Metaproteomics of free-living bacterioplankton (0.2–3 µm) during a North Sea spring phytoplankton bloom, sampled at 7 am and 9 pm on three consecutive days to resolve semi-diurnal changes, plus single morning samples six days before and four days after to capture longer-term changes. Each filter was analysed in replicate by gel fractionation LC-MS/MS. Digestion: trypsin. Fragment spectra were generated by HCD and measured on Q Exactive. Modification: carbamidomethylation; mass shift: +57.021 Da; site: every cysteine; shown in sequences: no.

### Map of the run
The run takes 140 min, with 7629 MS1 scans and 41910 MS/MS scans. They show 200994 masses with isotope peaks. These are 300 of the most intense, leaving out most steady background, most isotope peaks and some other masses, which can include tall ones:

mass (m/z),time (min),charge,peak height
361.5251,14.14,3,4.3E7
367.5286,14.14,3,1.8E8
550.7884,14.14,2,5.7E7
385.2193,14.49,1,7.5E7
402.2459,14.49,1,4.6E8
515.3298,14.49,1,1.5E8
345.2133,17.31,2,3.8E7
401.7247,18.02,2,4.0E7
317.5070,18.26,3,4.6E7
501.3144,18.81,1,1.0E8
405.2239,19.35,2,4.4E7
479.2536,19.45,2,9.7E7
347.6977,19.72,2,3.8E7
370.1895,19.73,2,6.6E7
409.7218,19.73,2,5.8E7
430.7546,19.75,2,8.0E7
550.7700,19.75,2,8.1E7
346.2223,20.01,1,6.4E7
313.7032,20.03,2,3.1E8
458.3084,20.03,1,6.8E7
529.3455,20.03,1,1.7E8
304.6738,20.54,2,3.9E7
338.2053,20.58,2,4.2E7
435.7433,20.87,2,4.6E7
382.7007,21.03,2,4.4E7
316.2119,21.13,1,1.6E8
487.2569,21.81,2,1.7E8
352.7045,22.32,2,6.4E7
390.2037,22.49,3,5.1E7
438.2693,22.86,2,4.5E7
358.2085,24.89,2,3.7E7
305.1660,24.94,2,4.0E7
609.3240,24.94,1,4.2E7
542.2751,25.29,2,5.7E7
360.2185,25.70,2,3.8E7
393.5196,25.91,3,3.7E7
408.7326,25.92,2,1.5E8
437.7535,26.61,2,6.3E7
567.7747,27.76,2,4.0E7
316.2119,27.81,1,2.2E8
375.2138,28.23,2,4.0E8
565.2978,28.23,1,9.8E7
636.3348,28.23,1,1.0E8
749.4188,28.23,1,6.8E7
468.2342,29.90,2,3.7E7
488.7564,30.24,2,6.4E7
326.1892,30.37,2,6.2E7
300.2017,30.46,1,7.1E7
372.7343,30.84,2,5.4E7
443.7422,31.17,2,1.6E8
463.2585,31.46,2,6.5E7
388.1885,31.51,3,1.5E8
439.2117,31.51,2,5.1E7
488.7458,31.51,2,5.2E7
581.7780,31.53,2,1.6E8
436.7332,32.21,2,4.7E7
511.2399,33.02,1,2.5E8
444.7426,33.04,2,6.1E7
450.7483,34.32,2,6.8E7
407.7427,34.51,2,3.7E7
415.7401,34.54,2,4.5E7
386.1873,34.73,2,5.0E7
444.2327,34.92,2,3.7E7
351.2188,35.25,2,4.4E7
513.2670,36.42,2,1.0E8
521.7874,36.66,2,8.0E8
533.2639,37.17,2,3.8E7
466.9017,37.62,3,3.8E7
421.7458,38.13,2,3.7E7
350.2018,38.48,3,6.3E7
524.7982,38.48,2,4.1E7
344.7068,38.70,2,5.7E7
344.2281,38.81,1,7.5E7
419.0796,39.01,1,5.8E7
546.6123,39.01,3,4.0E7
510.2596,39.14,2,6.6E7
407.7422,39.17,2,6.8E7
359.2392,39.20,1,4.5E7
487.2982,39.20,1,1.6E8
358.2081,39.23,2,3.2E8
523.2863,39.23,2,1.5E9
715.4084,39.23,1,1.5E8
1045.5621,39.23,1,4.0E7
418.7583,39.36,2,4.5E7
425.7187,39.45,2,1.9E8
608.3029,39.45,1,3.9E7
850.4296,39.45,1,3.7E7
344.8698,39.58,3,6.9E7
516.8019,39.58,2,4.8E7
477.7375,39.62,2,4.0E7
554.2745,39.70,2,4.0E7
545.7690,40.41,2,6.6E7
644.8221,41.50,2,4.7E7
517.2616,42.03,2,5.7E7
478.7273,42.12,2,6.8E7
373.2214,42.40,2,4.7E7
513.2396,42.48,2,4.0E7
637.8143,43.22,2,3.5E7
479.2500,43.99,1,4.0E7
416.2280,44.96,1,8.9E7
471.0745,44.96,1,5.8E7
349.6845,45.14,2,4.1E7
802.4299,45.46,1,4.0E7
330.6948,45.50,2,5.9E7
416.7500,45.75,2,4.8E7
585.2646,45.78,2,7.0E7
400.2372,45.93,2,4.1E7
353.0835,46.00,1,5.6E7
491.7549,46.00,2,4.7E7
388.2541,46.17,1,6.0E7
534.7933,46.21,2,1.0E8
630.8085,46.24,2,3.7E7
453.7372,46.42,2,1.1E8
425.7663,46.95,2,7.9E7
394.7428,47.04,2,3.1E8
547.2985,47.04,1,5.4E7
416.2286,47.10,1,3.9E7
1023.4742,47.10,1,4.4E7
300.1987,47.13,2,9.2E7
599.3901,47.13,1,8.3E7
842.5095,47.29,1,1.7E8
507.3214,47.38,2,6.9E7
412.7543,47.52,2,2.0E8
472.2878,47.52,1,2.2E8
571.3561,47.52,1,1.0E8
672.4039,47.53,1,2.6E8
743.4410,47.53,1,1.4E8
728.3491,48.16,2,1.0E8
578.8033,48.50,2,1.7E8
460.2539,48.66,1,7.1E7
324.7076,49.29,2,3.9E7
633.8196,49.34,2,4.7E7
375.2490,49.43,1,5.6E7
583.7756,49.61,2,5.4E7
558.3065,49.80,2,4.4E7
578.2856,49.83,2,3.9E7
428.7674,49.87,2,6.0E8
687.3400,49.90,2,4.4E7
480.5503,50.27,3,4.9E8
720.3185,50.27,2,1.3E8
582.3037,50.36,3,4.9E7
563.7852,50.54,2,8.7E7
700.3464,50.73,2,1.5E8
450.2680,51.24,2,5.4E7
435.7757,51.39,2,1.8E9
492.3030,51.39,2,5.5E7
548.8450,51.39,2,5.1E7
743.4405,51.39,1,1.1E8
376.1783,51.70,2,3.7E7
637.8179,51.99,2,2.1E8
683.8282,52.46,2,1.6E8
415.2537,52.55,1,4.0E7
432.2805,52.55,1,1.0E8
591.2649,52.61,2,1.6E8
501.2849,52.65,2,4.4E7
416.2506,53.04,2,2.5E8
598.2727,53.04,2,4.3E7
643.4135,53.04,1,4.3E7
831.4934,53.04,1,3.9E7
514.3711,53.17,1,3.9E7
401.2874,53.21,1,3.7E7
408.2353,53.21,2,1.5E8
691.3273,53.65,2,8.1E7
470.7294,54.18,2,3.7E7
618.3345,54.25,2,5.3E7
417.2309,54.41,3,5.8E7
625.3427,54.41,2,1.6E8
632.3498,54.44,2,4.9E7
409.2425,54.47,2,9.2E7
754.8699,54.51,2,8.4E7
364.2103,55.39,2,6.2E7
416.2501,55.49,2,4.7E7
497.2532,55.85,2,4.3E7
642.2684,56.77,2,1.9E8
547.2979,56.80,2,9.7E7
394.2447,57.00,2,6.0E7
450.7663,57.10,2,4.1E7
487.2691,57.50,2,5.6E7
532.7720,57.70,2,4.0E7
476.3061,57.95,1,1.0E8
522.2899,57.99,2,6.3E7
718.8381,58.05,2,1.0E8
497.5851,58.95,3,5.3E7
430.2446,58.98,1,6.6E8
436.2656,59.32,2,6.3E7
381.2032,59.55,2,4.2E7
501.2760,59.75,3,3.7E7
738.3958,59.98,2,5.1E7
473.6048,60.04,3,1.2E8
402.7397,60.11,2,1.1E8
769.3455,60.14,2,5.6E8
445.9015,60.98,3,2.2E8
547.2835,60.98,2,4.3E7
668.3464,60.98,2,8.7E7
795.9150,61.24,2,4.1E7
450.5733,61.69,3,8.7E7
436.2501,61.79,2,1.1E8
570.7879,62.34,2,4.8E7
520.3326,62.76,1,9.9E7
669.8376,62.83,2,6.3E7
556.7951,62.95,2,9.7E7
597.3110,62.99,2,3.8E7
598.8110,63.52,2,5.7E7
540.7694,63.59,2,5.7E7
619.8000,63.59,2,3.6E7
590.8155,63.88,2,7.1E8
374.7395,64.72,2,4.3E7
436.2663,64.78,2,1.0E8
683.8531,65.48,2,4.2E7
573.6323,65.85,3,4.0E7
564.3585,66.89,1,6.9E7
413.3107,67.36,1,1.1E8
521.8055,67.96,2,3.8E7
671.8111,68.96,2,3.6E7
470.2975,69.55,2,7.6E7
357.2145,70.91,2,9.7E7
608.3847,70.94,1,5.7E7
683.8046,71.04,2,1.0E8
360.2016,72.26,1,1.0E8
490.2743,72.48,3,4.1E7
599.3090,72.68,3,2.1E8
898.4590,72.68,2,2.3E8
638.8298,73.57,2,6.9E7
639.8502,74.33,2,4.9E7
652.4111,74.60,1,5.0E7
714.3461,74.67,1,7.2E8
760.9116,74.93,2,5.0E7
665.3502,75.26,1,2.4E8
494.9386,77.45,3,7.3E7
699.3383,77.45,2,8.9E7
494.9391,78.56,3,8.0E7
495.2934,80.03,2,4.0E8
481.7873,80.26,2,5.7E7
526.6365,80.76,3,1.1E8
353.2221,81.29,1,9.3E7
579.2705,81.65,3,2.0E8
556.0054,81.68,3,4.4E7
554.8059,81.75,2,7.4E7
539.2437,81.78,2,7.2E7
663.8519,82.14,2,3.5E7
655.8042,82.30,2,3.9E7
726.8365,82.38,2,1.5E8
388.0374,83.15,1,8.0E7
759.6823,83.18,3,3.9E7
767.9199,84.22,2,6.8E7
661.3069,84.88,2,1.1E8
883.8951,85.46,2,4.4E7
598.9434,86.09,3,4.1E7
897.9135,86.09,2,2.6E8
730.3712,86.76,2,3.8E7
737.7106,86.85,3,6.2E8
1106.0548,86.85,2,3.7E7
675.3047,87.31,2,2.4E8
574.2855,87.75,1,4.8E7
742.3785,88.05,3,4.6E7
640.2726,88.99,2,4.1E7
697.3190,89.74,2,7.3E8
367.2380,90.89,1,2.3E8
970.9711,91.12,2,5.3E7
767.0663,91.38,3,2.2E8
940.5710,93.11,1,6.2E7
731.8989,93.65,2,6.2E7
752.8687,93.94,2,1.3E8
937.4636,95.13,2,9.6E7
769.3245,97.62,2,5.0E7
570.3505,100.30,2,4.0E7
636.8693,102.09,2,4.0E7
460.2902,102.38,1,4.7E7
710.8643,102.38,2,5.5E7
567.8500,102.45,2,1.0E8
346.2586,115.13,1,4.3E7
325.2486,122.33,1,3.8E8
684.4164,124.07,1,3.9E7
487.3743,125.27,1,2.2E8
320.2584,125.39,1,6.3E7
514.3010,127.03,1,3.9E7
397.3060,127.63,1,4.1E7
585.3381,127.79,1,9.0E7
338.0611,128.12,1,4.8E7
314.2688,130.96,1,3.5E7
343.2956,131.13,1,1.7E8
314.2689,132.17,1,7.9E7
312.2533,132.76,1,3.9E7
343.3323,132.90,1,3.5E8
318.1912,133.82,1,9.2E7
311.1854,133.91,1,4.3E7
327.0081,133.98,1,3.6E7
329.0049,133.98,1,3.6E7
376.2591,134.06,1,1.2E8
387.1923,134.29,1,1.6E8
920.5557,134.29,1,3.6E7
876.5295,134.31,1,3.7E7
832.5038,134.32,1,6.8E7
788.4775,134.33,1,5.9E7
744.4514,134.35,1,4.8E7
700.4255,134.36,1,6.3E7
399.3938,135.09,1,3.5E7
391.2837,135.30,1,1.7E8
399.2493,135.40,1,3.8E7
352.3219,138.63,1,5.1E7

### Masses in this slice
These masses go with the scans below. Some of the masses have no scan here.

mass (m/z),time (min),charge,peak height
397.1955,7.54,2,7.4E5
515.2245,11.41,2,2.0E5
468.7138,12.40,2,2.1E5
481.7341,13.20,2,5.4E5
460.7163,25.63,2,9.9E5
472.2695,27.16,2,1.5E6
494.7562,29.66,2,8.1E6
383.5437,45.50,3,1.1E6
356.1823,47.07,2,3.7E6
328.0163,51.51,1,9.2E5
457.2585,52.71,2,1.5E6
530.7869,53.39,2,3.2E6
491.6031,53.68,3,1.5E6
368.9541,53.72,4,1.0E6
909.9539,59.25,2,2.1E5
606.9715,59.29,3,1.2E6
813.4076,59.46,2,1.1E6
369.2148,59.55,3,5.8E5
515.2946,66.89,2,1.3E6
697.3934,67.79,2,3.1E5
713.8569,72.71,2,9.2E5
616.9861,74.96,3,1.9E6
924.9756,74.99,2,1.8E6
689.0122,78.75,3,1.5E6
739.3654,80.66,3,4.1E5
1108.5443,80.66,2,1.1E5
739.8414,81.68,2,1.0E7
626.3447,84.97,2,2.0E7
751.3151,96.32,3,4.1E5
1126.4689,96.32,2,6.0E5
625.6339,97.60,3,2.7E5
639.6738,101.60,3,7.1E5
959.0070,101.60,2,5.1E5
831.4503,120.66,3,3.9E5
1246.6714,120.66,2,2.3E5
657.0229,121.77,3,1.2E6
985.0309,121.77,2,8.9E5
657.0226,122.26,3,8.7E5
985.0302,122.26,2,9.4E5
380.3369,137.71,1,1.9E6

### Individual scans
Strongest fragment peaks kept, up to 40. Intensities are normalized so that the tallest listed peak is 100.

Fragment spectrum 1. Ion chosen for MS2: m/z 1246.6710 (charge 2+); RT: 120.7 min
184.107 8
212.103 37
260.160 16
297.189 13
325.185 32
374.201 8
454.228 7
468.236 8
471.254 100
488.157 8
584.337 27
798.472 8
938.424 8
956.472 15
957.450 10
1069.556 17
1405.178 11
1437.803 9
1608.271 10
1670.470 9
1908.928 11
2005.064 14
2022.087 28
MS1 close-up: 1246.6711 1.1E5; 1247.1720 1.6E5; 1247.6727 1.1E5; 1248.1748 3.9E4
Putative peptide: NDEELNKLLGGVTIAQGGVLPNIQ
Reliability: fairly high
Alternatives: n/a
Peak assignments:
* 184.107 = int. PN-CO
* 212.103 = int. PN
* 260.160 = y2
* 325.185 = int. LPN
* 374.201 = y3
* 454.228 = y4-NH3
* 471.254 = y4
* 488.157 = b4
* 584.337 = y5
* 956.472 = b8
* 1069.556 = b9
* 2005.064 = b20-NH3
* 2022.087 = b20

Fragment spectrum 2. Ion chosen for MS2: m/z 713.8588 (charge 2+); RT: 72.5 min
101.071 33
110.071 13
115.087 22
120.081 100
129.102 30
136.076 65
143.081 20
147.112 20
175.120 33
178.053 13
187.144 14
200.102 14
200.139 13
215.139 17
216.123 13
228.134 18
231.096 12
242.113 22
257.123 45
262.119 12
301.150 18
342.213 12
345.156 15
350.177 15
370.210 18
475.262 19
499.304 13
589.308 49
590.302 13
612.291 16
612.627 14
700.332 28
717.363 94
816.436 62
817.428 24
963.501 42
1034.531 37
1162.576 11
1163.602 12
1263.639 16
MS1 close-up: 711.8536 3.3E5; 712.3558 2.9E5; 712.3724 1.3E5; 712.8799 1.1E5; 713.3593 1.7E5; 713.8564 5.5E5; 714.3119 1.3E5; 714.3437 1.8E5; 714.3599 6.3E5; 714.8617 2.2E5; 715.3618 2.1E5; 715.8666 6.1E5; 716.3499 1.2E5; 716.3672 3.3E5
Putative peptide: YTQAFVQNTQAR
Reliability: high
Alternatives: n/a
Peak assignments:
* 101.071 = imm(Q)
* 120.081 = imm(F)
* 136.076 = imm(Y)
* 175.120 = y1
* 200.102 = int. QA
* 200.139 = int. VQ-CO
* 228.134 = int. VQ
* 301.150 = int. TQA
* 350.177 = y6-H2O++
* 475.262 = y4
* 589.308 = y5
* 700.332 = y6-NH3
* 717.363 = y6
* 816.436 = y7
* 963.501 = y8
* 1034.531 = y9
* 1162.576 = y10
* 1263.639 = y11

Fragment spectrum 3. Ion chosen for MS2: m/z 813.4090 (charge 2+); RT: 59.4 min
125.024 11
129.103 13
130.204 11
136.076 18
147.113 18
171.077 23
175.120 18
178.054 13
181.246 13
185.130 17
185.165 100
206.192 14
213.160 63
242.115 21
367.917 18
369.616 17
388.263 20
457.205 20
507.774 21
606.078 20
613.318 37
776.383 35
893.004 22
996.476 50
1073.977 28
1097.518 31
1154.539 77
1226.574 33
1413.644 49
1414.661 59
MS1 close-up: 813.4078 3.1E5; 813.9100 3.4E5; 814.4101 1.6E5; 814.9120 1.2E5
Putative peptide: LVSTAGTGYYYTTTK
Reliability: high
Alternatives: n/a
Peak assignments:
* 129.103 = y1-H2O
* 136.076 = imm(Y)
* 147.113 = y1
* 185.165 = a2
* 213.160 = b2
* 613.318 = y5
* 776.383 = y6
* 996.476 = y8
* 1097.518 = y9
* 1154.539 = y10
* 1413.644 = y13

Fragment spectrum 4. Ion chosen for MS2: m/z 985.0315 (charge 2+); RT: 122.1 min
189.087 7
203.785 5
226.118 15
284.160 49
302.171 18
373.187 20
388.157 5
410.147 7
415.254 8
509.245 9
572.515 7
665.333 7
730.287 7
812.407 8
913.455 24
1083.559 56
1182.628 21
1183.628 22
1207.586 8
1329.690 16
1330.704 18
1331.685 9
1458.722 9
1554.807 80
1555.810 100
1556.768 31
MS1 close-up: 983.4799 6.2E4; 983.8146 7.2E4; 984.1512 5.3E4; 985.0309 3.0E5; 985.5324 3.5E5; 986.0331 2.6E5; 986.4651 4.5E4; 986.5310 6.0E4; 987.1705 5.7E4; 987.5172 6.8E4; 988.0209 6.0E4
Putative peptide: STILPQFVGLTFGVYNGR
Reliability: high
Alternatives: n/a
Peak assignments:
* 189.087 = b2
* 226.118 = int. PQ
* 284.160 = b3-H2O
* 302.171 = b3
* 373.187 = int. PQF
* 415.254 = b4
* 509.245 = y4
* 665.333 = y6
* 812.407 = y7
* 913.455 = y8
* 1083.559 = y10
* 1182.628 = y11
* 1183.628 = y11 isotope
* 1329.690 = y12
* 1330.704 = y12 isotope
* 1554.807 = y14
* 1555.810 = y14 isotope

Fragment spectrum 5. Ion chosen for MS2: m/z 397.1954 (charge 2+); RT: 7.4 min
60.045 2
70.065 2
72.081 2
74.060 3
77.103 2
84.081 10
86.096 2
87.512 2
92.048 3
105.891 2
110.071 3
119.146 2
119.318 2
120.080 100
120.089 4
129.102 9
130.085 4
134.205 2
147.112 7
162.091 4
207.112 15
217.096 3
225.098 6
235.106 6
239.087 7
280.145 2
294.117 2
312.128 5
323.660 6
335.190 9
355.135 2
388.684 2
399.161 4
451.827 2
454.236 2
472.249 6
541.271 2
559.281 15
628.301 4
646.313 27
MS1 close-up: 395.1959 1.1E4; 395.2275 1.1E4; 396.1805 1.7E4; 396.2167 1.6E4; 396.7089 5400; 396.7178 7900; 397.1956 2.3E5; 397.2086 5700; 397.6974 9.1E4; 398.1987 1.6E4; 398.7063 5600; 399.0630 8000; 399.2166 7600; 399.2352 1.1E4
Putative peptide: FSSHSTK
Reliability: medium
Alternatives: n/a
Peak assignments:
* 60.045 = imm(S)
* 74.060 = imm(T)
* 84.081 = imm(K-NH3)
* 110.071 = imm(H)
* 120.080 = imm(F)
* 129.102 = y1-H2O
* 130.085 = y1-NH3
* 147.112 = y1
* 207.112 = a2
* 217.096 = b2-H2O
* 225.098 = int. SH
* 235.106 = b2
* 280.145 = y5++
* 294.117 = int. SSH-H2O
* 312.128 = int. SSH
* 323.660 = y6++
* 335.190 = y3
* 388.684 = prec-NH3++
* 399.161 = int. SSHS
* 454.236 = y4-H2O
* 472.249 = y4
* 541.271 = y5-H2O
* 559.281 = y5
* 628.301 = y6-H2O
* 646.313 = y6

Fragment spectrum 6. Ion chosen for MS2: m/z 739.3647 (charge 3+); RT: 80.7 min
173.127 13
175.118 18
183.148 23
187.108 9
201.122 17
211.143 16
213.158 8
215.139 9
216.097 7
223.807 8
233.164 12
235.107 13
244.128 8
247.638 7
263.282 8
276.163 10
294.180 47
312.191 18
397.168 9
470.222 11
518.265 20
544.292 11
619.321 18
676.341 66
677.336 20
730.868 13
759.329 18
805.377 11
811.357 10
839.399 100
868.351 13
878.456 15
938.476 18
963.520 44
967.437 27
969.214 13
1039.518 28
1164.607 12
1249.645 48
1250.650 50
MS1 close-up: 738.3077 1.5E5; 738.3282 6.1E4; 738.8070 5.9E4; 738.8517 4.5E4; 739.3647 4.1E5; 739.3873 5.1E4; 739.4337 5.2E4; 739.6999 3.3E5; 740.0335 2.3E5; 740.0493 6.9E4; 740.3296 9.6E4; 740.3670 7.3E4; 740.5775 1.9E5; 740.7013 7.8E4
Putative peptide: FLM[Oxidation]QGAM[Oxidation]GVPLTVYGTGGQTR
Reliability: high
Alternatives: n/a
Peak assignments:
* 173.127 = int. TV-CO
* 175.118 = y1
* 183.148 = int. PL-CO
* 201.122 = int. TV
* 211.143 = int. PL
* 215.139 = int. LT
* 216.097 = int. GTG
* 233.164 = a2
* 276.163 = y2
* 294.180 = int. PLT-H2O
* 312.191 = int. PLT
* 518.265 = y5
* 619.321 = y6
* 676.341 = y7
* 811.357 = b7
* 839.399 = y8
* 938.476 = y9
* 967.437 = b9
* 1039.518 = y10
* 1249.645 = y12
* 1250.650 = y12 isotope

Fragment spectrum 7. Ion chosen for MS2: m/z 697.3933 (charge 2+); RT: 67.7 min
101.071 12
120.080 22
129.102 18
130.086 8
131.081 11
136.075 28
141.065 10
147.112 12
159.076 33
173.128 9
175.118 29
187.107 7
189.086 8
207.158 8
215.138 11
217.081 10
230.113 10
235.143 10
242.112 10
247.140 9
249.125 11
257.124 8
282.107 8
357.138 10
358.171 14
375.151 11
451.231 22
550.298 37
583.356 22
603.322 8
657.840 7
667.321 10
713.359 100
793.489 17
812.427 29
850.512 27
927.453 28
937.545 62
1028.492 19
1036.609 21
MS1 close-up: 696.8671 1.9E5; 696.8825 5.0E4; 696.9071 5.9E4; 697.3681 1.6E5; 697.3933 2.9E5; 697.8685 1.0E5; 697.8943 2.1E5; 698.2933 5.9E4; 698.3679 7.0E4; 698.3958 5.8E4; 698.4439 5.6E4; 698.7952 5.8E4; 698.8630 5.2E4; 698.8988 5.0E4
Putative peptide: TGAQVSGPIPLPTR
Reliability: high
Alternatives: n/a
Peak assignments:
* 101.071 = imm(Q)
* 131.081 = a2
* 141.065 = b2-H2O
* 159.076 = b2
* 175.118 = y1
* 230.113 = b3
* 242.112 = int. SGP
* 257.124 = int. GAQ
* 358.171 = b4
* 583.356 = y5
* 793.489 = y7
* 850.512 = y8
* 937.545 = y9
* 1036.609 = y10

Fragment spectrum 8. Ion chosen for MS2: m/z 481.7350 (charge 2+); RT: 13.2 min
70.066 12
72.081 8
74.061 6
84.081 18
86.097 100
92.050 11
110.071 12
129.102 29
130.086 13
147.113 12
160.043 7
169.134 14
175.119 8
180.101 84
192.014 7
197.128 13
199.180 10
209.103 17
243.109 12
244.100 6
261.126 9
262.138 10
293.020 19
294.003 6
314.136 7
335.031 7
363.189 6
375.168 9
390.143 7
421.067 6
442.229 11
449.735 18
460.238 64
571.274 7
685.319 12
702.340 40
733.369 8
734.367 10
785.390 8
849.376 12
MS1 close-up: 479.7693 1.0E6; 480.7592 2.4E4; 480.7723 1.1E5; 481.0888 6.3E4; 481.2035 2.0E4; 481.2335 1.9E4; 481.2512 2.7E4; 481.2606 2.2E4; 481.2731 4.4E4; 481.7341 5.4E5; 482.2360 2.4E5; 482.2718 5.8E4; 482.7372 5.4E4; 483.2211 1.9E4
Putative peptide: LM[Oxidation]NQPTDK
Reliability: high
Alternatives: n/a
Peak assignments:
* 70.066 = imm(P)
* 74.061 = imm(T)
* 84.081 = imm(K-NH3)
* 86.097 = imm(L/I)
* 129.102 = y1-H2O
* 130.086 = y1-NH3
* 147.113 = y1
* 197.128 = b2-CH4SO
* 243.109 = int. NQ
* 261.126 = b2
* 262.138 = y2
* 314.136 = int. PTD
* 363.189 = y3
* 375.168 = b3
* 390.143 = int. M[Oxidation]NQ
* 442.229 = y4-H2O
* 449.735 = prec-CH4SO++
* 460.238 = y4
* 571.274 = y5-NH3
* 685.319 = y6-NH3
* 702.340 = y6
* 849.376 = y7

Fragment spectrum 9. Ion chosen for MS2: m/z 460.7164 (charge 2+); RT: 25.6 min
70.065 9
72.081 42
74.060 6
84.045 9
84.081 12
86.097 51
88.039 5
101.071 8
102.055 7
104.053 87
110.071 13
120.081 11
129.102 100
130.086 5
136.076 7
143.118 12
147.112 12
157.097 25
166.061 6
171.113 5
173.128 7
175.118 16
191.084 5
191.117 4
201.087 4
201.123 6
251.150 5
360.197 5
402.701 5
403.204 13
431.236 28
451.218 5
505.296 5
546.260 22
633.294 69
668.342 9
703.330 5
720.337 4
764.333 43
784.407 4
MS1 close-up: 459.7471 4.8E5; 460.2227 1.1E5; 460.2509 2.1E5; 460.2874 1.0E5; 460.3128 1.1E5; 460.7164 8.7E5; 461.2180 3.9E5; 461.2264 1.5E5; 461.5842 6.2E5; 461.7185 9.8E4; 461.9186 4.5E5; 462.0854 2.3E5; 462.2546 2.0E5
Putative peptide: GVMSDANAR
Reliability: high
Alternatives: n/a
Peak assignments:
* 72.081 = imm(V)
* 88.039 = imm(D)
* 104.053 = imm(M)
* 129.102 = a2
* 157.097 = b2
* 175.118 = y1
* 360.197 = y3
* 431.236 = y4
* 546.260 = y5
* 633.294 = y6
* 764.333 = y7

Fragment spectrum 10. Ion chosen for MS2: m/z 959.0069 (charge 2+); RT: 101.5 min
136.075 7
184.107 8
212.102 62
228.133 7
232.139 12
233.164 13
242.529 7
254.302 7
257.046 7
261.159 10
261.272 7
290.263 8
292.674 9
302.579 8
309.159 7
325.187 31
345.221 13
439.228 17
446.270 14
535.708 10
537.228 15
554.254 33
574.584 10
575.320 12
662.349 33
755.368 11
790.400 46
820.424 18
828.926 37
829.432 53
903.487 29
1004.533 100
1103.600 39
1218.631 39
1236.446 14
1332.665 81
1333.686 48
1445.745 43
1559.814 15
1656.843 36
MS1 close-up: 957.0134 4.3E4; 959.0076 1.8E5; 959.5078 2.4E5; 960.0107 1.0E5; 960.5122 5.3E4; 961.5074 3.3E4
Putative peptide: FLPNLNDVTLQSETLGR
Reliability: high
Alternatives: n/a
Peak assignments:
* 184.107 = int. PN-CO
* 212.102 = int. PN
* 228.133 = int. NL
* 232.139 = y2
* 233.164 = a2
* 261.159 = b2
* 325.187 = int. LPN
* 345.221 = y3
* 439.228 = int. PNLN
* 446.270 = y4
* 554.254 = int. PNLND
* 575.320 = y5
* 662.349 = y6
* 790.400 = y7
* 820.424 = y15-NH3++
* 828.926 = y15++
* 829.432 = y15++ isotope
* 903.487 = y8
* 1004.533 = y9
* 1103.600 = y10
* 1218.631 = y11
* 1332.665 = y12
* 1445.745 = y13
* 1559.814 = y14
* 1656.843 = y15

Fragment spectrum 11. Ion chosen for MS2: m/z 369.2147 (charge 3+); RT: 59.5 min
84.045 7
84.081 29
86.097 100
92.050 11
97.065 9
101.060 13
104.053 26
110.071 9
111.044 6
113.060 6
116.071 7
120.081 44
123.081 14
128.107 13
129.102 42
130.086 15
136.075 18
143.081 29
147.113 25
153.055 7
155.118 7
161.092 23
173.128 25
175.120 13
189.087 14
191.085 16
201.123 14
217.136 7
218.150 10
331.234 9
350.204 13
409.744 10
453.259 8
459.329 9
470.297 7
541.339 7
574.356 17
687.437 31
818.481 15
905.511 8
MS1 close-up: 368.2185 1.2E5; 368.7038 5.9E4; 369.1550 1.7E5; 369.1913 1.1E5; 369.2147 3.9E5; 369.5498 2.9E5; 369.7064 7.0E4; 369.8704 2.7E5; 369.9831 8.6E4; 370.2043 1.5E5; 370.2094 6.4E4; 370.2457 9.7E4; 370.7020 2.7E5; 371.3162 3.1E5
Putative peptide: LSSMLGKLEK
Reliability: high
Alternatives: n/a
Peak assignments:
* 84.045 = imm(E-H2O)
* 84.081 = imm(K-NH3)
* 86.097 = imm(L/I)
* 104.053 = imm(M)
* 129.102 = y1-H2O
* 130.086 = y1-NH3
* 147.113 = y1
* 173.128 = a2
* 201.123 = b2
* 409.744 = y7++
* 453.259 = y8++
* 574.356 = y5
* 687.437 = y6
* 818.481 = y7
* 905.511 = y8

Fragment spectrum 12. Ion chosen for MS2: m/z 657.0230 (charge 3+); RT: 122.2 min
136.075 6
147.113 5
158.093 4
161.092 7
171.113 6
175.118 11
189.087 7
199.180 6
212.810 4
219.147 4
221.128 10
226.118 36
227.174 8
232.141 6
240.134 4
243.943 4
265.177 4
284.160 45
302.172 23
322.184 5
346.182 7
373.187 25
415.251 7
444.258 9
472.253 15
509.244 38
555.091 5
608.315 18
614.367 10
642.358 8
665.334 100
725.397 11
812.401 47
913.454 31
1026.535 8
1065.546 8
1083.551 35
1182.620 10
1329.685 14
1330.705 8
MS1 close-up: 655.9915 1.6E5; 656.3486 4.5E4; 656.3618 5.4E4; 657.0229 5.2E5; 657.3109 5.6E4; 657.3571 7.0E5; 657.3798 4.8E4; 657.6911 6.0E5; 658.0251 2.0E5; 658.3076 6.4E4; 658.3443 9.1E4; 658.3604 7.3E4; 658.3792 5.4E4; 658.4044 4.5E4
Same neutral mass as scan 4, at another charge and at about the same time. The peaks in common include scan 4's b4, y4, y6, y7, y8, y10, y11 and y12.
Putative peptide: STILPQFVGLTFGVYNGR
Reliability: high
Alternatives: n/a
Peak assignments:
* 136.075 = imm(Y)
* 158.093 = y1-NH3
* 161.092 = a2
* 171.113 = int. GL
* 175.118 = y1
* 189.087 = b2
* 199.180 = int. IL-CO
* 226.118 = int. PQ
* 227.174 = int. IL
* 232.141 = y2
* 284.160 = b3-H2O
* 302.172 = b3
* 346.182 = y3
* 373.187 = int. PQF
* 415.251 = b4
* 472.253 = int. PQFV
* 509.244 = y4
* 608.315 = y5
* 642.358 = int. PQFVGL
* 665.334 = y6
* 812.401 = y7
* 913.454 = y8
* 1026.535 = y9
* 1065.546 = y10-H2O
* 1083.551 = y10
* 1182.620 = y11
* 1329.685 = y12

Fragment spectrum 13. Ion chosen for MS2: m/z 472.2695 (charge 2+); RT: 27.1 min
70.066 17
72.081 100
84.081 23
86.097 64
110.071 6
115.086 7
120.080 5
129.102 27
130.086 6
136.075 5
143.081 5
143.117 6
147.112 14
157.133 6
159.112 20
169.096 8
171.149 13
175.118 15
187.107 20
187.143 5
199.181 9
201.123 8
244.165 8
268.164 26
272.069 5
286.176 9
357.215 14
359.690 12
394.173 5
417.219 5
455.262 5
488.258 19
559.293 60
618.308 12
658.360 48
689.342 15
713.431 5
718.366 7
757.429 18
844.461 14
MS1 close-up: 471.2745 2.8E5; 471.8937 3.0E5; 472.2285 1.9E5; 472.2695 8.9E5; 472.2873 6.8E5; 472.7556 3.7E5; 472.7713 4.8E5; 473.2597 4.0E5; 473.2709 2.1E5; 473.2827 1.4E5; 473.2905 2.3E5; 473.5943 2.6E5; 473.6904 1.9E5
Putative peptide: VSVVAAQNR
Reliability: high
Alternatives: n/a
Peak assignments:
* 72.081 = imm(V)
* 115.086 = int. AA-CO
* 143.081 = int. AA
* 159.112 = a2
* 169.096 = b2-H2O
* 175.118 = y1
* 187.107 = b2
* 268.164 = b3-H2O
* 286.176 = b3
* 357.215 = int. SVVA
* 417.219 = y3
* 488.258 = y4
* 559.293 = y5
* 658.360 = y6
* 757.429 = y7
* 844.461 = y8

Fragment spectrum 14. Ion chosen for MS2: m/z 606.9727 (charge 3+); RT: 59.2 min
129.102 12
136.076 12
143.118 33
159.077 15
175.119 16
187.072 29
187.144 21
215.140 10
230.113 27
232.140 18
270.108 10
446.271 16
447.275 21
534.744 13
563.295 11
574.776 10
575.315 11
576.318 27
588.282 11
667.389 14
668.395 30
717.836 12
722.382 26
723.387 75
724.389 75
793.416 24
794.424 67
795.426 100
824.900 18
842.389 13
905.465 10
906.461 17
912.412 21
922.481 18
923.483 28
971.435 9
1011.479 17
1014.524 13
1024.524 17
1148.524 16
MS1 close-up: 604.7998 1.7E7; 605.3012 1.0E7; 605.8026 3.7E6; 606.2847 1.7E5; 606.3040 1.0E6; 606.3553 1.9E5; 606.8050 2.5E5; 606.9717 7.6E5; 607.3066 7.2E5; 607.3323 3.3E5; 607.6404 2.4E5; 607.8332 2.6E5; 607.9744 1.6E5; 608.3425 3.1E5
Putative peptide: GITINTAHVEYQTESR
Reliability: fairly high
Alternatives: n/a
Peak assignments:
* 136.076 = imm(Y)
* 143.118 = a2
* 175.119 = y1
* 574.776 = y9++
* 717.836 = y12++
* 824.900 = y14++
* 912.412 = y7
* 1011.479 = y8
* 1148.524 = y9

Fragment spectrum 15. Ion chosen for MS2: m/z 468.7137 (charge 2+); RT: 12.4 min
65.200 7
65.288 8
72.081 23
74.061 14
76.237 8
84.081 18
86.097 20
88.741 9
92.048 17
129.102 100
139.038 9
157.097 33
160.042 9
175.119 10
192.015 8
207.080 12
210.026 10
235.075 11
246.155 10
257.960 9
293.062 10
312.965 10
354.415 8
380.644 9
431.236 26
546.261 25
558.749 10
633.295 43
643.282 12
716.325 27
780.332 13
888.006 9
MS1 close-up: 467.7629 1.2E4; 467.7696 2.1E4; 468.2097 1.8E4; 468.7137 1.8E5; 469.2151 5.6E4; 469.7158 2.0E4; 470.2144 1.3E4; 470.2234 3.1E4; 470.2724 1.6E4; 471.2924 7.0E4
Relative to scan 9, the neutral mass is about 15.99 Da heavier. The peaks in common include scan 9's b2, y1, y4, y5 and y6. Moved by the same mass: scan 9's y7 to 780.332.
Putative peptide: GVM[Oxidation]SDANAR
Reliability: high
Alternatives: n/a
Peak assignments:
* 72.081 = imm(V)
* 129.102 = a2
* 157.097 = b2
* 175.119 = y1
* 207.080 = int. M[Oxidation]S-CO
* 235.075 = int. M[Oxidation]S
* 246.155 = y2
* 431.236 = y4
* 546.261 = y5
* 633.295 = y6
* 780.332 = y7

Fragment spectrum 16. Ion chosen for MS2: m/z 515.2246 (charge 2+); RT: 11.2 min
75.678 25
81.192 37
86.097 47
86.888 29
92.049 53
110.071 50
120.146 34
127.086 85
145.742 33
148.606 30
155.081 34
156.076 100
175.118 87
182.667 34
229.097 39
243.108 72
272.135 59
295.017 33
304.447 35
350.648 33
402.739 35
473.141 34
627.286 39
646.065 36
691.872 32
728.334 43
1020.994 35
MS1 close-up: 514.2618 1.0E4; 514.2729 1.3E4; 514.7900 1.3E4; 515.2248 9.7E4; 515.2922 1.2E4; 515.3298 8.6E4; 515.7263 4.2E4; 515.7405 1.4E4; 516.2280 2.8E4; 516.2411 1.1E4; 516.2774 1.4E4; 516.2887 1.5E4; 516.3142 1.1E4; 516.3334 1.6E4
Putative peptide: GPM[Oxidation]TGNNVSH
Reliability: high
Alternatives: n/a
Peak assignments:
* 110.071 = imm(H)
* 127.086 = a2
* 155.081 = b2
* 156.076 = y1
* 243.108 = y2
* 627.286 = y6
* 728.334 = y7

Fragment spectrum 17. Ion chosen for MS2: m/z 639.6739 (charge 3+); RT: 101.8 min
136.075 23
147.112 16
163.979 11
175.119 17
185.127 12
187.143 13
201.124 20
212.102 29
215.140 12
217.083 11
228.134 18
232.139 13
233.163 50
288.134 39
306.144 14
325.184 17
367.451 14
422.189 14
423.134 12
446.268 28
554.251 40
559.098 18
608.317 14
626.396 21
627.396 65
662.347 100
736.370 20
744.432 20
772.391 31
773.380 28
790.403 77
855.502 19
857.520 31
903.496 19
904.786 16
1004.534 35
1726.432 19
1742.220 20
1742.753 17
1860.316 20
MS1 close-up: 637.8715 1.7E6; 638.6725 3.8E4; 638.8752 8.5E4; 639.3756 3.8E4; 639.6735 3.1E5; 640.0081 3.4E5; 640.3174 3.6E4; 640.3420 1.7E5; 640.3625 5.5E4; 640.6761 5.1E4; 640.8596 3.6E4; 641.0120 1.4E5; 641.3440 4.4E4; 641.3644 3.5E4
The same neutral mass as scan 10, in a different charge state and at about the same time. Recurring here: scan 10's y2, y4, y6, y7, y8 and y9.
Putative peptide: FLPNLNDVTLQSETLGR
Reliability: fairly high
Alternatives: n/a
Peak assignments:
* 175.119 = y1
* 232.139 = y2
* 233.163 = a2
* 325.184 = int. LPN
* 446.268 = y4
* 554.251 = int. PNLND
* 662.347 = y6
* 772.391 = y7-H2O
* 773.380 = y7-NH3
* 790.403 = y7
* 903.496 = y8
* 1004.534 = y9

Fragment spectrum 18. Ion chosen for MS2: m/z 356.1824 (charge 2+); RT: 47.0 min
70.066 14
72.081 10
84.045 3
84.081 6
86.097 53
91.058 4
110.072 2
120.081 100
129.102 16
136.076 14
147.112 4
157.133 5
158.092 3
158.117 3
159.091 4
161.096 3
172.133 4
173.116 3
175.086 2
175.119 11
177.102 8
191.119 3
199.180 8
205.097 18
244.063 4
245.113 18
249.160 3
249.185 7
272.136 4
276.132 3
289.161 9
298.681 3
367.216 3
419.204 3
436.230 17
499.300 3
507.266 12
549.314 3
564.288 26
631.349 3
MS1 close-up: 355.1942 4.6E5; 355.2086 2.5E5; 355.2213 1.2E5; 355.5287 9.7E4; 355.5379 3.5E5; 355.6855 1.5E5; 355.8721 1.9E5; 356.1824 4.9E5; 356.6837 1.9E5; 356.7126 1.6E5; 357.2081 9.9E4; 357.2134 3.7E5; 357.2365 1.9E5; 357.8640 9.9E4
Putative peptide: FGAFGGR
Reliability: fairly high
Alternatives: n/a
Peak assignments:
* 120.081 = imm(F)
* 158.092 = y1-NH3
* 175.119 = y1
* 177.102 = a2
* 205.097 = b2
* 272.136 = y3-NH3
* 276.132 = b3
* 289.161 = y3
* 419.204 = y4-NH3
* 436.230 = y4
* 507.266 = y5
* 564.288 = y6

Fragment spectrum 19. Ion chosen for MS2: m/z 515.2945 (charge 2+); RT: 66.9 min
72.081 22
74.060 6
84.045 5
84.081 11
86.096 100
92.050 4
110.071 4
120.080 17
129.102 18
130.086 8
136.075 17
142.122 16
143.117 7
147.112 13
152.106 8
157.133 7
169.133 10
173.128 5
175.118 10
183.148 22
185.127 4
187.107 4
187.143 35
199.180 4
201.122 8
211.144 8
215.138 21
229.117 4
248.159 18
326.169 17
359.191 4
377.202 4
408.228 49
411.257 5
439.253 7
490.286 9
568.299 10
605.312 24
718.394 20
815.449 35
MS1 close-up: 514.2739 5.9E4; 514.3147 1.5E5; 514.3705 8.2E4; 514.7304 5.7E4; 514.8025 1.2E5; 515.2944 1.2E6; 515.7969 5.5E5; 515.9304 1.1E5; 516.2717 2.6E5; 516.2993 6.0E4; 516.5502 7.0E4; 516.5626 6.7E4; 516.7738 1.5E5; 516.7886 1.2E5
Putative peptide: LTPLDIETK
Reliability: high
Alternatives: n/a
Peak assignments:
* 74.060 = imm(T)
* 84.045 = imm(E-H2O)
* 84.081 = imm(K-NH3)
* 86.096 = imm(L/I)
* 129.102 = y1-H2O
* 130.086 = y1-NH3
* 147.112 = y1
* 183.148 = int. PL-CO
* 187.143 = a2
* 201.122 = int. LD-CO
* 211.144 = int. PL
* 215.138 = b2
* 229.117 = int. LD
* 248.159 = y2
* 326.169 = int. PLD
* 359.191 = y3-H2O
* 377.202 = y3
* 408.228 = y7++
* 439.253 = int. PLDI
* 490.286 = y4
* 568.299 = int. PLDIE
* 605.312 = y5
* 718.394 = y6
* 815.449 = y7

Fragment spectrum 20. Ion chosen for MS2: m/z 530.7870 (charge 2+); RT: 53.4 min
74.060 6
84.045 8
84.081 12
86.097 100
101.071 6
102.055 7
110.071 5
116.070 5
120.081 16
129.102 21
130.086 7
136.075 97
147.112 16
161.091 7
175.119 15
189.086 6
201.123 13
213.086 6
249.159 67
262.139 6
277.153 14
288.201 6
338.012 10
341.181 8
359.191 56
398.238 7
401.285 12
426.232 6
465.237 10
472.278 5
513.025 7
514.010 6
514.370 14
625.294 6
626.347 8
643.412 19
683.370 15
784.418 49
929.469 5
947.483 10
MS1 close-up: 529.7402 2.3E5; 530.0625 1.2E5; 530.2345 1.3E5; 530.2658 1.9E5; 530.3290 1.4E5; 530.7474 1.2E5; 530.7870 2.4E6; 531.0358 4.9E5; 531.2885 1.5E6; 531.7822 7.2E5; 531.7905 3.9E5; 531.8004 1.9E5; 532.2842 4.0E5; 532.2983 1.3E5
Putative peptide: LYTGGPLPDK
Reliability: high
Alternatives: n/a
Peak assignments:
* 74.060 = imm(T)
* 84.081 = imm(K-NH3)
* 86.097 = imm(L/I)
* 129.102 = y1-H2O
* 130.086 = y1-NH3
* 136.075 = imm(Y)
* 147.112 = y1
* 213.086 = int. PD
* 249.159 = a2
* 262.139 = y2
* 277.153 = b2
* 341.181 = y3-H2O
* 359.191 = y3
* 465.237 = y9-H2O++
* 472.278 = y4
* 626.347 = y6
* 683.370 = y7
* 784.418 = y8
* 929.469 = y9-H2O
* 947.483 = y9

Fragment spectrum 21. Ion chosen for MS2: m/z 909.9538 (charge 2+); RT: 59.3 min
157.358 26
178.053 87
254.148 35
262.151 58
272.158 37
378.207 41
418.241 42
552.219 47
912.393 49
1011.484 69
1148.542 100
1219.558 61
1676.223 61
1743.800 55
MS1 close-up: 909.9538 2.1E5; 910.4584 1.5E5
The same neutral mass as scan 14, at another charge and at about the same time. Recurring here: that scan's y7, y8 and y9.
Putative peptide: GITINTAHVEYQTESR
Reliability: fairly high
Alternatives: n/a
Peak assignments:
* 254.148 = b3-H2O
* 262.151 = y2
* 272.158 = b3
* 912.393 = y7
* 1011.484 = y8
* 1148.542 = y9
* 1219.558 = y10

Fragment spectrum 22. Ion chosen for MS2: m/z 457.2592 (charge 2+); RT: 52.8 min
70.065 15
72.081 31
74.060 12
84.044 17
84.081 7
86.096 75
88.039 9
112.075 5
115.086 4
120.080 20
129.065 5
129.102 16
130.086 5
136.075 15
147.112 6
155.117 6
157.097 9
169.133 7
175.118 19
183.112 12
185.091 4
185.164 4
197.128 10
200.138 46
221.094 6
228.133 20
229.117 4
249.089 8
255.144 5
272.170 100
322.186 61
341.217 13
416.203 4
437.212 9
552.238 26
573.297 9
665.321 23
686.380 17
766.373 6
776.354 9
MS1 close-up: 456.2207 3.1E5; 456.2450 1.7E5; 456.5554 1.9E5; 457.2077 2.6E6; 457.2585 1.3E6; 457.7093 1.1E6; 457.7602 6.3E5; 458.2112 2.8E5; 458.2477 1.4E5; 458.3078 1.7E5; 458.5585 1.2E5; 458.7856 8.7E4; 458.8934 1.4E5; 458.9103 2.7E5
Putative peptide: NLLVSDPR
Reliability: low
Alternatives: n/a
Peak assignments:
* 70.065 = imm(P)
* 72.081 = imm(V)
* 86.096 = imm(L/I)
* 88.039 = imm(D)
* 175.118 = y1
* 200.138 = a2
* 228.133 = b2
* 255.144 = y2-NH3
* 272.170 = y2
* 341.217 = b3
* 573.297 = y5
* 686.380 = y6

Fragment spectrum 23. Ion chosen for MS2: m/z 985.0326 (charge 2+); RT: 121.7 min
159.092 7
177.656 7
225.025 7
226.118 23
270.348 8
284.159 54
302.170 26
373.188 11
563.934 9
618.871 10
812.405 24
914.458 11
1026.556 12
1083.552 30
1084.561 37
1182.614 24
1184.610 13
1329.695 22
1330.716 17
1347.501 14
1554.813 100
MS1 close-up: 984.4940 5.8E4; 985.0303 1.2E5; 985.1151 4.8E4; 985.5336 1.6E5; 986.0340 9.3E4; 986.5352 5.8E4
The same precursor as scan 4 and at about the same time. Shared peaks include scan 4's b3, y7, y10, y11, y12 and y14.
Putative peptide: STILPQFVGLTFGVYNGR
Reliability: fairly high
Alternatives: n/a
Peak assignments:
* 226.118 = int. PQ
* 284.159 = b3-H2O
* 302.170 = b3
* 373.188 = int. PQF
* 812.405 = y7
* 1026.556 = y9
* 1083.552 = y10
* 1084.561 = y10 isotope
* 1182.614 = y11
* 1329.695 = y12
* 1554.813 = y14

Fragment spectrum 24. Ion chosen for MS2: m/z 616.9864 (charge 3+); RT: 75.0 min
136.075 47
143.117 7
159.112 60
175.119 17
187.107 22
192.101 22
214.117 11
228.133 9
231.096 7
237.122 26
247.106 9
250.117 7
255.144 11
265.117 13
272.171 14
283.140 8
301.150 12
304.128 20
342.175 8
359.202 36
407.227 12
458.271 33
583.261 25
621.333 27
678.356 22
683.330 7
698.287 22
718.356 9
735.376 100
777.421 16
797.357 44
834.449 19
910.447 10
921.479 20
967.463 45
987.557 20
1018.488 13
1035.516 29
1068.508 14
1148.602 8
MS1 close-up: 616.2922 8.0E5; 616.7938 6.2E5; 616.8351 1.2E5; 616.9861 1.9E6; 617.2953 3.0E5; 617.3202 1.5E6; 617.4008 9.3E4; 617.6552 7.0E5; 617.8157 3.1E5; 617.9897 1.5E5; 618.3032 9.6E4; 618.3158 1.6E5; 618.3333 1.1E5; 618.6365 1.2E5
Putative peptide: SVGGVATEINSVNYVSPR
Reliability: high
Alternatives: n/a
Peak assignments:
* 136.075 = imm(Y)
* 159.112 = a2
* 175.119 = y1
* 187.107 = b2
* 214.117 = int. VN
* 228.133 = int. IN
* 231.096 = int. TE
* 255.144 = y2-NH3
* 272.171 = y2
* 283.140 = b4-H2O
* 301.150 = b4
* 342.175 = y3-NH3
* 359.202 = y3
* 458.271 = y4
* 621.333 = y5
* 683.330 = b8-H2O
* 718.356 = y6-NH3
* 735.376 = y6
* 834.449 = y7
* 921.479 = y8
* 1018.488 = y9-NH3
* 1035.516 = y9
* 1148.602 = y10

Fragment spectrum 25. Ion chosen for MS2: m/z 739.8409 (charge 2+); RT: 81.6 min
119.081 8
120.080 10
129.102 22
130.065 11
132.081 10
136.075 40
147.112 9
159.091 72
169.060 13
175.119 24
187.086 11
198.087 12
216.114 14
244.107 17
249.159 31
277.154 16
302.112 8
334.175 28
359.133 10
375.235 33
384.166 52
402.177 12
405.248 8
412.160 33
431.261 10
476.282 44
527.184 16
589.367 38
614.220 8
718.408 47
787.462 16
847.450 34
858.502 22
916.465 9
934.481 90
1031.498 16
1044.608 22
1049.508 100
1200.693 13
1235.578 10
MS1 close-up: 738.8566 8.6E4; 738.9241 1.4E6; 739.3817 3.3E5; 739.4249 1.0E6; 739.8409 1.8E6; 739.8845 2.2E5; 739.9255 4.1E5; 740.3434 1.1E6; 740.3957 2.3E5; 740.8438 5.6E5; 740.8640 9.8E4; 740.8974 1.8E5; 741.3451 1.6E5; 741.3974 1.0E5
Putative peptide: EGGWDSEELTSLR
Reliability: high
Alternatives: n/a
Peak assignments:
* 159.091 = imm(W)
* 169.060 = b2-H2O
* 175.119 = y1
* 216.114 = int. GW-CO
* 244.107 = int. GW
* 302.112 = int. WD
* 359.133 = int. GWD
* 375.235 = y3
* 412.160 = b4-H2O
* 476.282 = y4
* 527.184 = b5-H2O
* 589.367 = y5
* 614.220 = b6-H2O
* 718.408 = y6
* 847.450 = y7
* 916.465 = y8-H2O
* 934.481 = y8
* 1031.498 = y9-H2O
* 1049.508 = y9
* 1235.578 = y10

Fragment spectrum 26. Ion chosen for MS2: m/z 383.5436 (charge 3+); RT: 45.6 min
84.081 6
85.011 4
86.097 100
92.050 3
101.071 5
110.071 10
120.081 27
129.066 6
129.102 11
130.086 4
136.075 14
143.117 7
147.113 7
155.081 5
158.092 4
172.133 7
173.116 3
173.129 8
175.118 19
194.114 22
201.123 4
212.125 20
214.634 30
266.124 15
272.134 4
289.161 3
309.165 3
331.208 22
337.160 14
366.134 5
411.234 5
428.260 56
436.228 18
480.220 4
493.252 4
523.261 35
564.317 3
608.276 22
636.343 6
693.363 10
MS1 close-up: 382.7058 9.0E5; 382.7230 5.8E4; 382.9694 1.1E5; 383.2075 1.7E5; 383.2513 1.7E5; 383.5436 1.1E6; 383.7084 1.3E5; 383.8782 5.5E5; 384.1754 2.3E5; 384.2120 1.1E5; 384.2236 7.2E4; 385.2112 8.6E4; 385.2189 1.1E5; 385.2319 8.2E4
Putative peptide: AGHAVGDIPGVR
Reliability: high
Alternatives: n/a
Peak assignments:
* 86.097 = imm(L/I)
* 101.071 = a2
* 110.071 = imm(H)
* 129.066 = b2
* 155.081 = int. PG
* 158.092 = y1-NH3
* 175.118 = y1
* 214.634 = y4++
* 266.124 = b3
* 309.165 = a4
* 331.208 = y3
* 337.160 = b4
* 411.234 = y4-NH3
* 428.260 = y4
* 436.228 = b5
* 493.252 = b6
* 608.276 = b7

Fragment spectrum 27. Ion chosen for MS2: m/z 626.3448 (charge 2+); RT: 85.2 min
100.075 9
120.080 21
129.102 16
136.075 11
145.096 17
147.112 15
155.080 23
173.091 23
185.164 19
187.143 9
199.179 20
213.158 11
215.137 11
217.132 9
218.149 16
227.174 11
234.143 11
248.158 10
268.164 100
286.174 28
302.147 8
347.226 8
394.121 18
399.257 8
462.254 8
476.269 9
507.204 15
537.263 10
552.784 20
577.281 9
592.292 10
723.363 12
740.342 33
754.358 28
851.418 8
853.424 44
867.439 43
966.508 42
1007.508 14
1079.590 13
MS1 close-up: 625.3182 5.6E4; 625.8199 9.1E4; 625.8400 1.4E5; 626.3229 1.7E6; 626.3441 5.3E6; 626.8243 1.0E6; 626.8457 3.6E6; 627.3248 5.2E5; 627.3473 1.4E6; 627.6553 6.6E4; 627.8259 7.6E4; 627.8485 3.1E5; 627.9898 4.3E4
Putative peptide: not identified

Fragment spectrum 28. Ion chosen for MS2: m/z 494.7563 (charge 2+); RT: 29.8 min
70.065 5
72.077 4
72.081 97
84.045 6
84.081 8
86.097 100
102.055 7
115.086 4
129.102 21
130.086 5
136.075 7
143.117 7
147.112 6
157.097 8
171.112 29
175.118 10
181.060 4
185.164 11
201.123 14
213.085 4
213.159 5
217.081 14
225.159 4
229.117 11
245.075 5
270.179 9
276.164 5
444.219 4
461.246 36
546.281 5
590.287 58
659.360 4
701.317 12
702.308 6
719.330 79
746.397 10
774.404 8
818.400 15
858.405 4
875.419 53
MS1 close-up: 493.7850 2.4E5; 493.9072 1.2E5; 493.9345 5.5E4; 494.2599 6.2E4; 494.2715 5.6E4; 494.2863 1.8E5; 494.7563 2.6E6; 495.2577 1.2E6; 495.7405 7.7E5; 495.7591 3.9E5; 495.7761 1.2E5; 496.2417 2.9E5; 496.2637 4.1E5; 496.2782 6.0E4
Putative peptide: LGVEEGQTR
Reliability: high
Alternatives: n/a
Peak assignments:
* 72.081 = imm(V)
* 84.045 = imm(E-H2O)
* 86.097 = imm(L/I)
* 102.055 = imm(E)
* 129.102 = int. GV-CO
* 143.117 = a2
* 157.097 = int. GV
* 171.112 = b2
* 175.118 = y1
* 201.123 = int. VE-CO
* 229.117 = int. VE
* 270.179 = b3
* 276.164 = y2
* 444.219 = y4-NH3
* 461.246 = y4
* 590.287 = y5
* 701.317 = y6-H2O
* 702.308 = y6-NH3
* 719.330 = y6
* 818.400 = y7
* 875.419 = y8

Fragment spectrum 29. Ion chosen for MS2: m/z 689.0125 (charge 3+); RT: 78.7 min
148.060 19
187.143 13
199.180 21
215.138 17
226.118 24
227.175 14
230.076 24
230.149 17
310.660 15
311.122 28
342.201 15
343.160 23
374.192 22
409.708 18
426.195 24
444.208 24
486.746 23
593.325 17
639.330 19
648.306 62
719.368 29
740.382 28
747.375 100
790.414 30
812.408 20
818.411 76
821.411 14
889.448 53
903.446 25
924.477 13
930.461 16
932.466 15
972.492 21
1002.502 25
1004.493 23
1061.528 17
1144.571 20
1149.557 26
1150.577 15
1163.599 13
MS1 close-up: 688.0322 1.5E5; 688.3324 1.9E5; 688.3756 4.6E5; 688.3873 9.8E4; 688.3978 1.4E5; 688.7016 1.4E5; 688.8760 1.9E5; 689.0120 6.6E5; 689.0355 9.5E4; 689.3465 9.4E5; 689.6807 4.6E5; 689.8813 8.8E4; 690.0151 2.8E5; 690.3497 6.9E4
Putative peptide: AARDAYVAATATYTKSLYE
Reliability: high
Alternatives: n/a
Peak assignments:
* 148.060 = y1
* 230.149 = int. TK
* 311.122 = y2
* 374.192 = b7++
* 409.708 = b8++
* 486.746 = b10-H2O++
* 639.330 = y5
* 648.306 = b6
* 740.382 = y6
* 747.375 = b7
* 790.414 = a8
* 812.408 = b16-H2O++
* 818.411 = b8
* 821.411 = b16++
* 889.448 = b9
* 903.446 = y7
* 972.492 = b10-H2O
* 1004.493 = y8
* 1061.528 = b11
* 1144.571 = b12-H2O

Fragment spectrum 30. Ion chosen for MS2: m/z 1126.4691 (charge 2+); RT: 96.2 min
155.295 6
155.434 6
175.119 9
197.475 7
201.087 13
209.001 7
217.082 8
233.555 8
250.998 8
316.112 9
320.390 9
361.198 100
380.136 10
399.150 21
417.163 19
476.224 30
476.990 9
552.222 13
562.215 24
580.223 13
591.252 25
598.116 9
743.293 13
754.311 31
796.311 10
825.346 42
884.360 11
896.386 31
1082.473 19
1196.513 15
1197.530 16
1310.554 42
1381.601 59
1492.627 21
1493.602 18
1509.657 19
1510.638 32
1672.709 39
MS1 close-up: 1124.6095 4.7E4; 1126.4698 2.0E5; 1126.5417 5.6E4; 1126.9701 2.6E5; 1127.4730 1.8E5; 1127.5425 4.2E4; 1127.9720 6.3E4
Putative peptide: AEDTYYQANNWAAYDDWR
Reliability: high
Alternatives: n/a
Peak assignments:
* 175.119 = y1
* 201.087 = b2
* 217.082 = int. DT
* 316.112 = b3
* 361.198 = y2
* 399.150 = b4-H2O
* 417.163 = b4
* 476.224 = y3
* 562.215 = b5-H2O
* 580.223 = b5
* 591.252 = y4
* 743.293 = b6
* 754.311 = y5
* 825.346 = y6
* 896.386 = y7
* 1082.473 = y8
* 1196.513 = y9
* 1310.554 = y10
* 1381.601 = y11
* 1492.627 = y12-NH3
* 1509.657 = y12
* 1672.709 = y13

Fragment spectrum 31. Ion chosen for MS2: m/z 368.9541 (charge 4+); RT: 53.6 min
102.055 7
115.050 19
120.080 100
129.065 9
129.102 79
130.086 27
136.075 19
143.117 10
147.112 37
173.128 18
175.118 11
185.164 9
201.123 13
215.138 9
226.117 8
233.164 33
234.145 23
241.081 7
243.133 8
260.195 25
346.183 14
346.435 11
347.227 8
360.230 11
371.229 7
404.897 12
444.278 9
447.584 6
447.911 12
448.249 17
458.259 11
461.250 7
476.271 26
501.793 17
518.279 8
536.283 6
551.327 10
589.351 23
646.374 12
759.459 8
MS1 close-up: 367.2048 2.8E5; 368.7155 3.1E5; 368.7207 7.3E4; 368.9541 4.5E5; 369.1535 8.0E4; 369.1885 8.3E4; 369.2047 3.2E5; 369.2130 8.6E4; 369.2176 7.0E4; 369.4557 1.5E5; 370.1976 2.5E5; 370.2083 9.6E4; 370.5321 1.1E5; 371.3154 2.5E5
Putative peptide: GGQEVDKLKEELK
Reliability: high
Alternatives: n/a
Peak assignments:
* 102.055 = imm(E)
* 115.050 = b2
* 129.102 = y1-H2O
* 130.086 = y1-NH3
* 147.112 = y1
* 260.195 = y2
* 371.229 = y3-H2O
* 444.278 = y7++
* 501.793 = y8++
* 518.279 = y4
* 551.327 = y9++
* 646.374 = y5
* 759.459 = y6

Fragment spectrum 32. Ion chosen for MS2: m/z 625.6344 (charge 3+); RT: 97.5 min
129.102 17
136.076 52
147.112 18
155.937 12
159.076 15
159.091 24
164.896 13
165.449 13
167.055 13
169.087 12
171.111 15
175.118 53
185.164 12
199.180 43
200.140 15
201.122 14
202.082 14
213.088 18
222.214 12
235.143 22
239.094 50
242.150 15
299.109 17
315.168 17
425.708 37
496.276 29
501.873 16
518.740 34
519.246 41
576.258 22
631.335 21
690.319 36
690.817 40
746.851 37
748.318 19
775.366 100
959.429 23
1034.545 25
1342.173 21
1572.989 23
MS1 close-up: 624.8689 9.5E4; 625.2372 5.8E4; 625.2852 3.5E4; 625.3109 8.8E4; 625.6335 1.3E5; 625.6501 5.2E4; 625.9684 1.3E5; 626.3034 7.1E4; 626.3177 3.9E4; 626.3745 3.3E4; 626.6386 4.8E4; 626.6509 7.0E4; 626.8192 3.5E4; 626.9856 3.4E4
Putative peptide: DPLGLLDDADQERFDR
Reliability: high
Alternatives: n/a
Peak assignments:
* 175.118 = y1
* 213.088 = b2
* 425.708 = y6++
* 496.276 = b5
* 518.740 = y8++
* 519.246 = y8++ isotope
* 576.258 = y9++
* 690.319 = y11++
* 690.817 = y11++ isotope
* 746.851 = y12++
* 775.366 = y13++

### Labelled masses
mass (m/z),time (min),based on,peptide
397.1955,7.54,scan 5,FSSHSTK (uncertain)
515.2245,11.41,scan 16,GPM[Oxidation]TGNNVSH
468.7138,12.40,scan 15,GVM[Oxidation]SDANAR
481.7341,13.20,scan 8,LM[Oxidation]NQPTDK
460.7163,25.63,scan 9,GVMSDANAR
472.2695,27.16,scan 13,VSVVAAQNR
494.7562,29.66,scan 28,LGVEEGQTR
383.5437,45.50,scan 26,AGHAVGDIPGVR
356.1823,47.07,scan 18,FGAFGGR
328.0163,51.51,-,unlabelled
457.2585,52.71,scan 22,NLLVSDPR (uncertain)
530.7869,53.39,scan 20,LYTGGPLPDK
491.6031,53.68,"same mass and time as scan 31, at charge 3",GGQEVDKLKEELK
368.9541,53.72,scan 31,GGQEVDKLKEELK
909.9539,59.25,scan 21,GITINTAHVEYQTESR
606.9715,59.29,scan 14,GITINTAHVEYQTESR
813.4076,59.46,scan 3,LVSTAGTGYYYTTTK
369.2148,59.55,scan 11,LSSMLGKLEK
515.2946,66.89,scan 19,LTPLDIETK
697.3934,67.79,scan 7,TGAQVSGPIPLPTR
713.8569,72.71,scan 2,YTQAFVQNTQAR
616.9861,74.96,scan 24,SVGGVATEINSVNYVSPR
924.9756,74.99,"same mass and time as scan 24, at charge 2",SVGGVATEINSVNYVSPR
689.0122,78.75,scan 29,AARDAYVAATATYTKSLYE
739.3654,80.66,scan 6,FLM[Oxidation]QGAM[Oxidation]GVPLTVYGTGGQTR
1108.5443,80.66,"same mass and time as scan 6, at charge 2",FLM[Oxidation]QGAM[Oxidation]GVPLTVYGTGGQTR
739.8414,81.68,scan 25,EGGWDSEELTSLR
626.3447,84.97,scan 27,unlabelled
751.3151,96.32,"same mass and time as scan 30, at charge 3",AEDTYYQANNWAAYDDWR
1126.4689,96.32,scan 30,AEDTYYQANNWAAYDDWR
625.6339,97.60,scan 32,DPLGLLDDADQERFDR
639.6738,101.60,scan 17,FLPNLNDVTLQSETLGR
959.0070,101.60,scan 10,FLPNLNDVTLQSETLGR
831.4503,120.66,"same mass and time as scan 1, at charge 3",NDEELNKLLGGVTIAQGGVLPNIQ
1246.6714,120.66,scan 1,NDEELNKLLGGVTIAQGGVLPNIQ
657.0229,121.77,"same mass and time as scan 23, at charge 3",STILPQFVGLTFGVYNGR
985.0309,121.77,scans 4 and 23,STILPQFVGLTFGVYNGR
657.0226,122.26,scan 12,STILPQFVGLTFGVYNGR
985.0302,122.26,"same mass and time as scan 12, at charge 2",STILPQFVGLTFGVYNGR
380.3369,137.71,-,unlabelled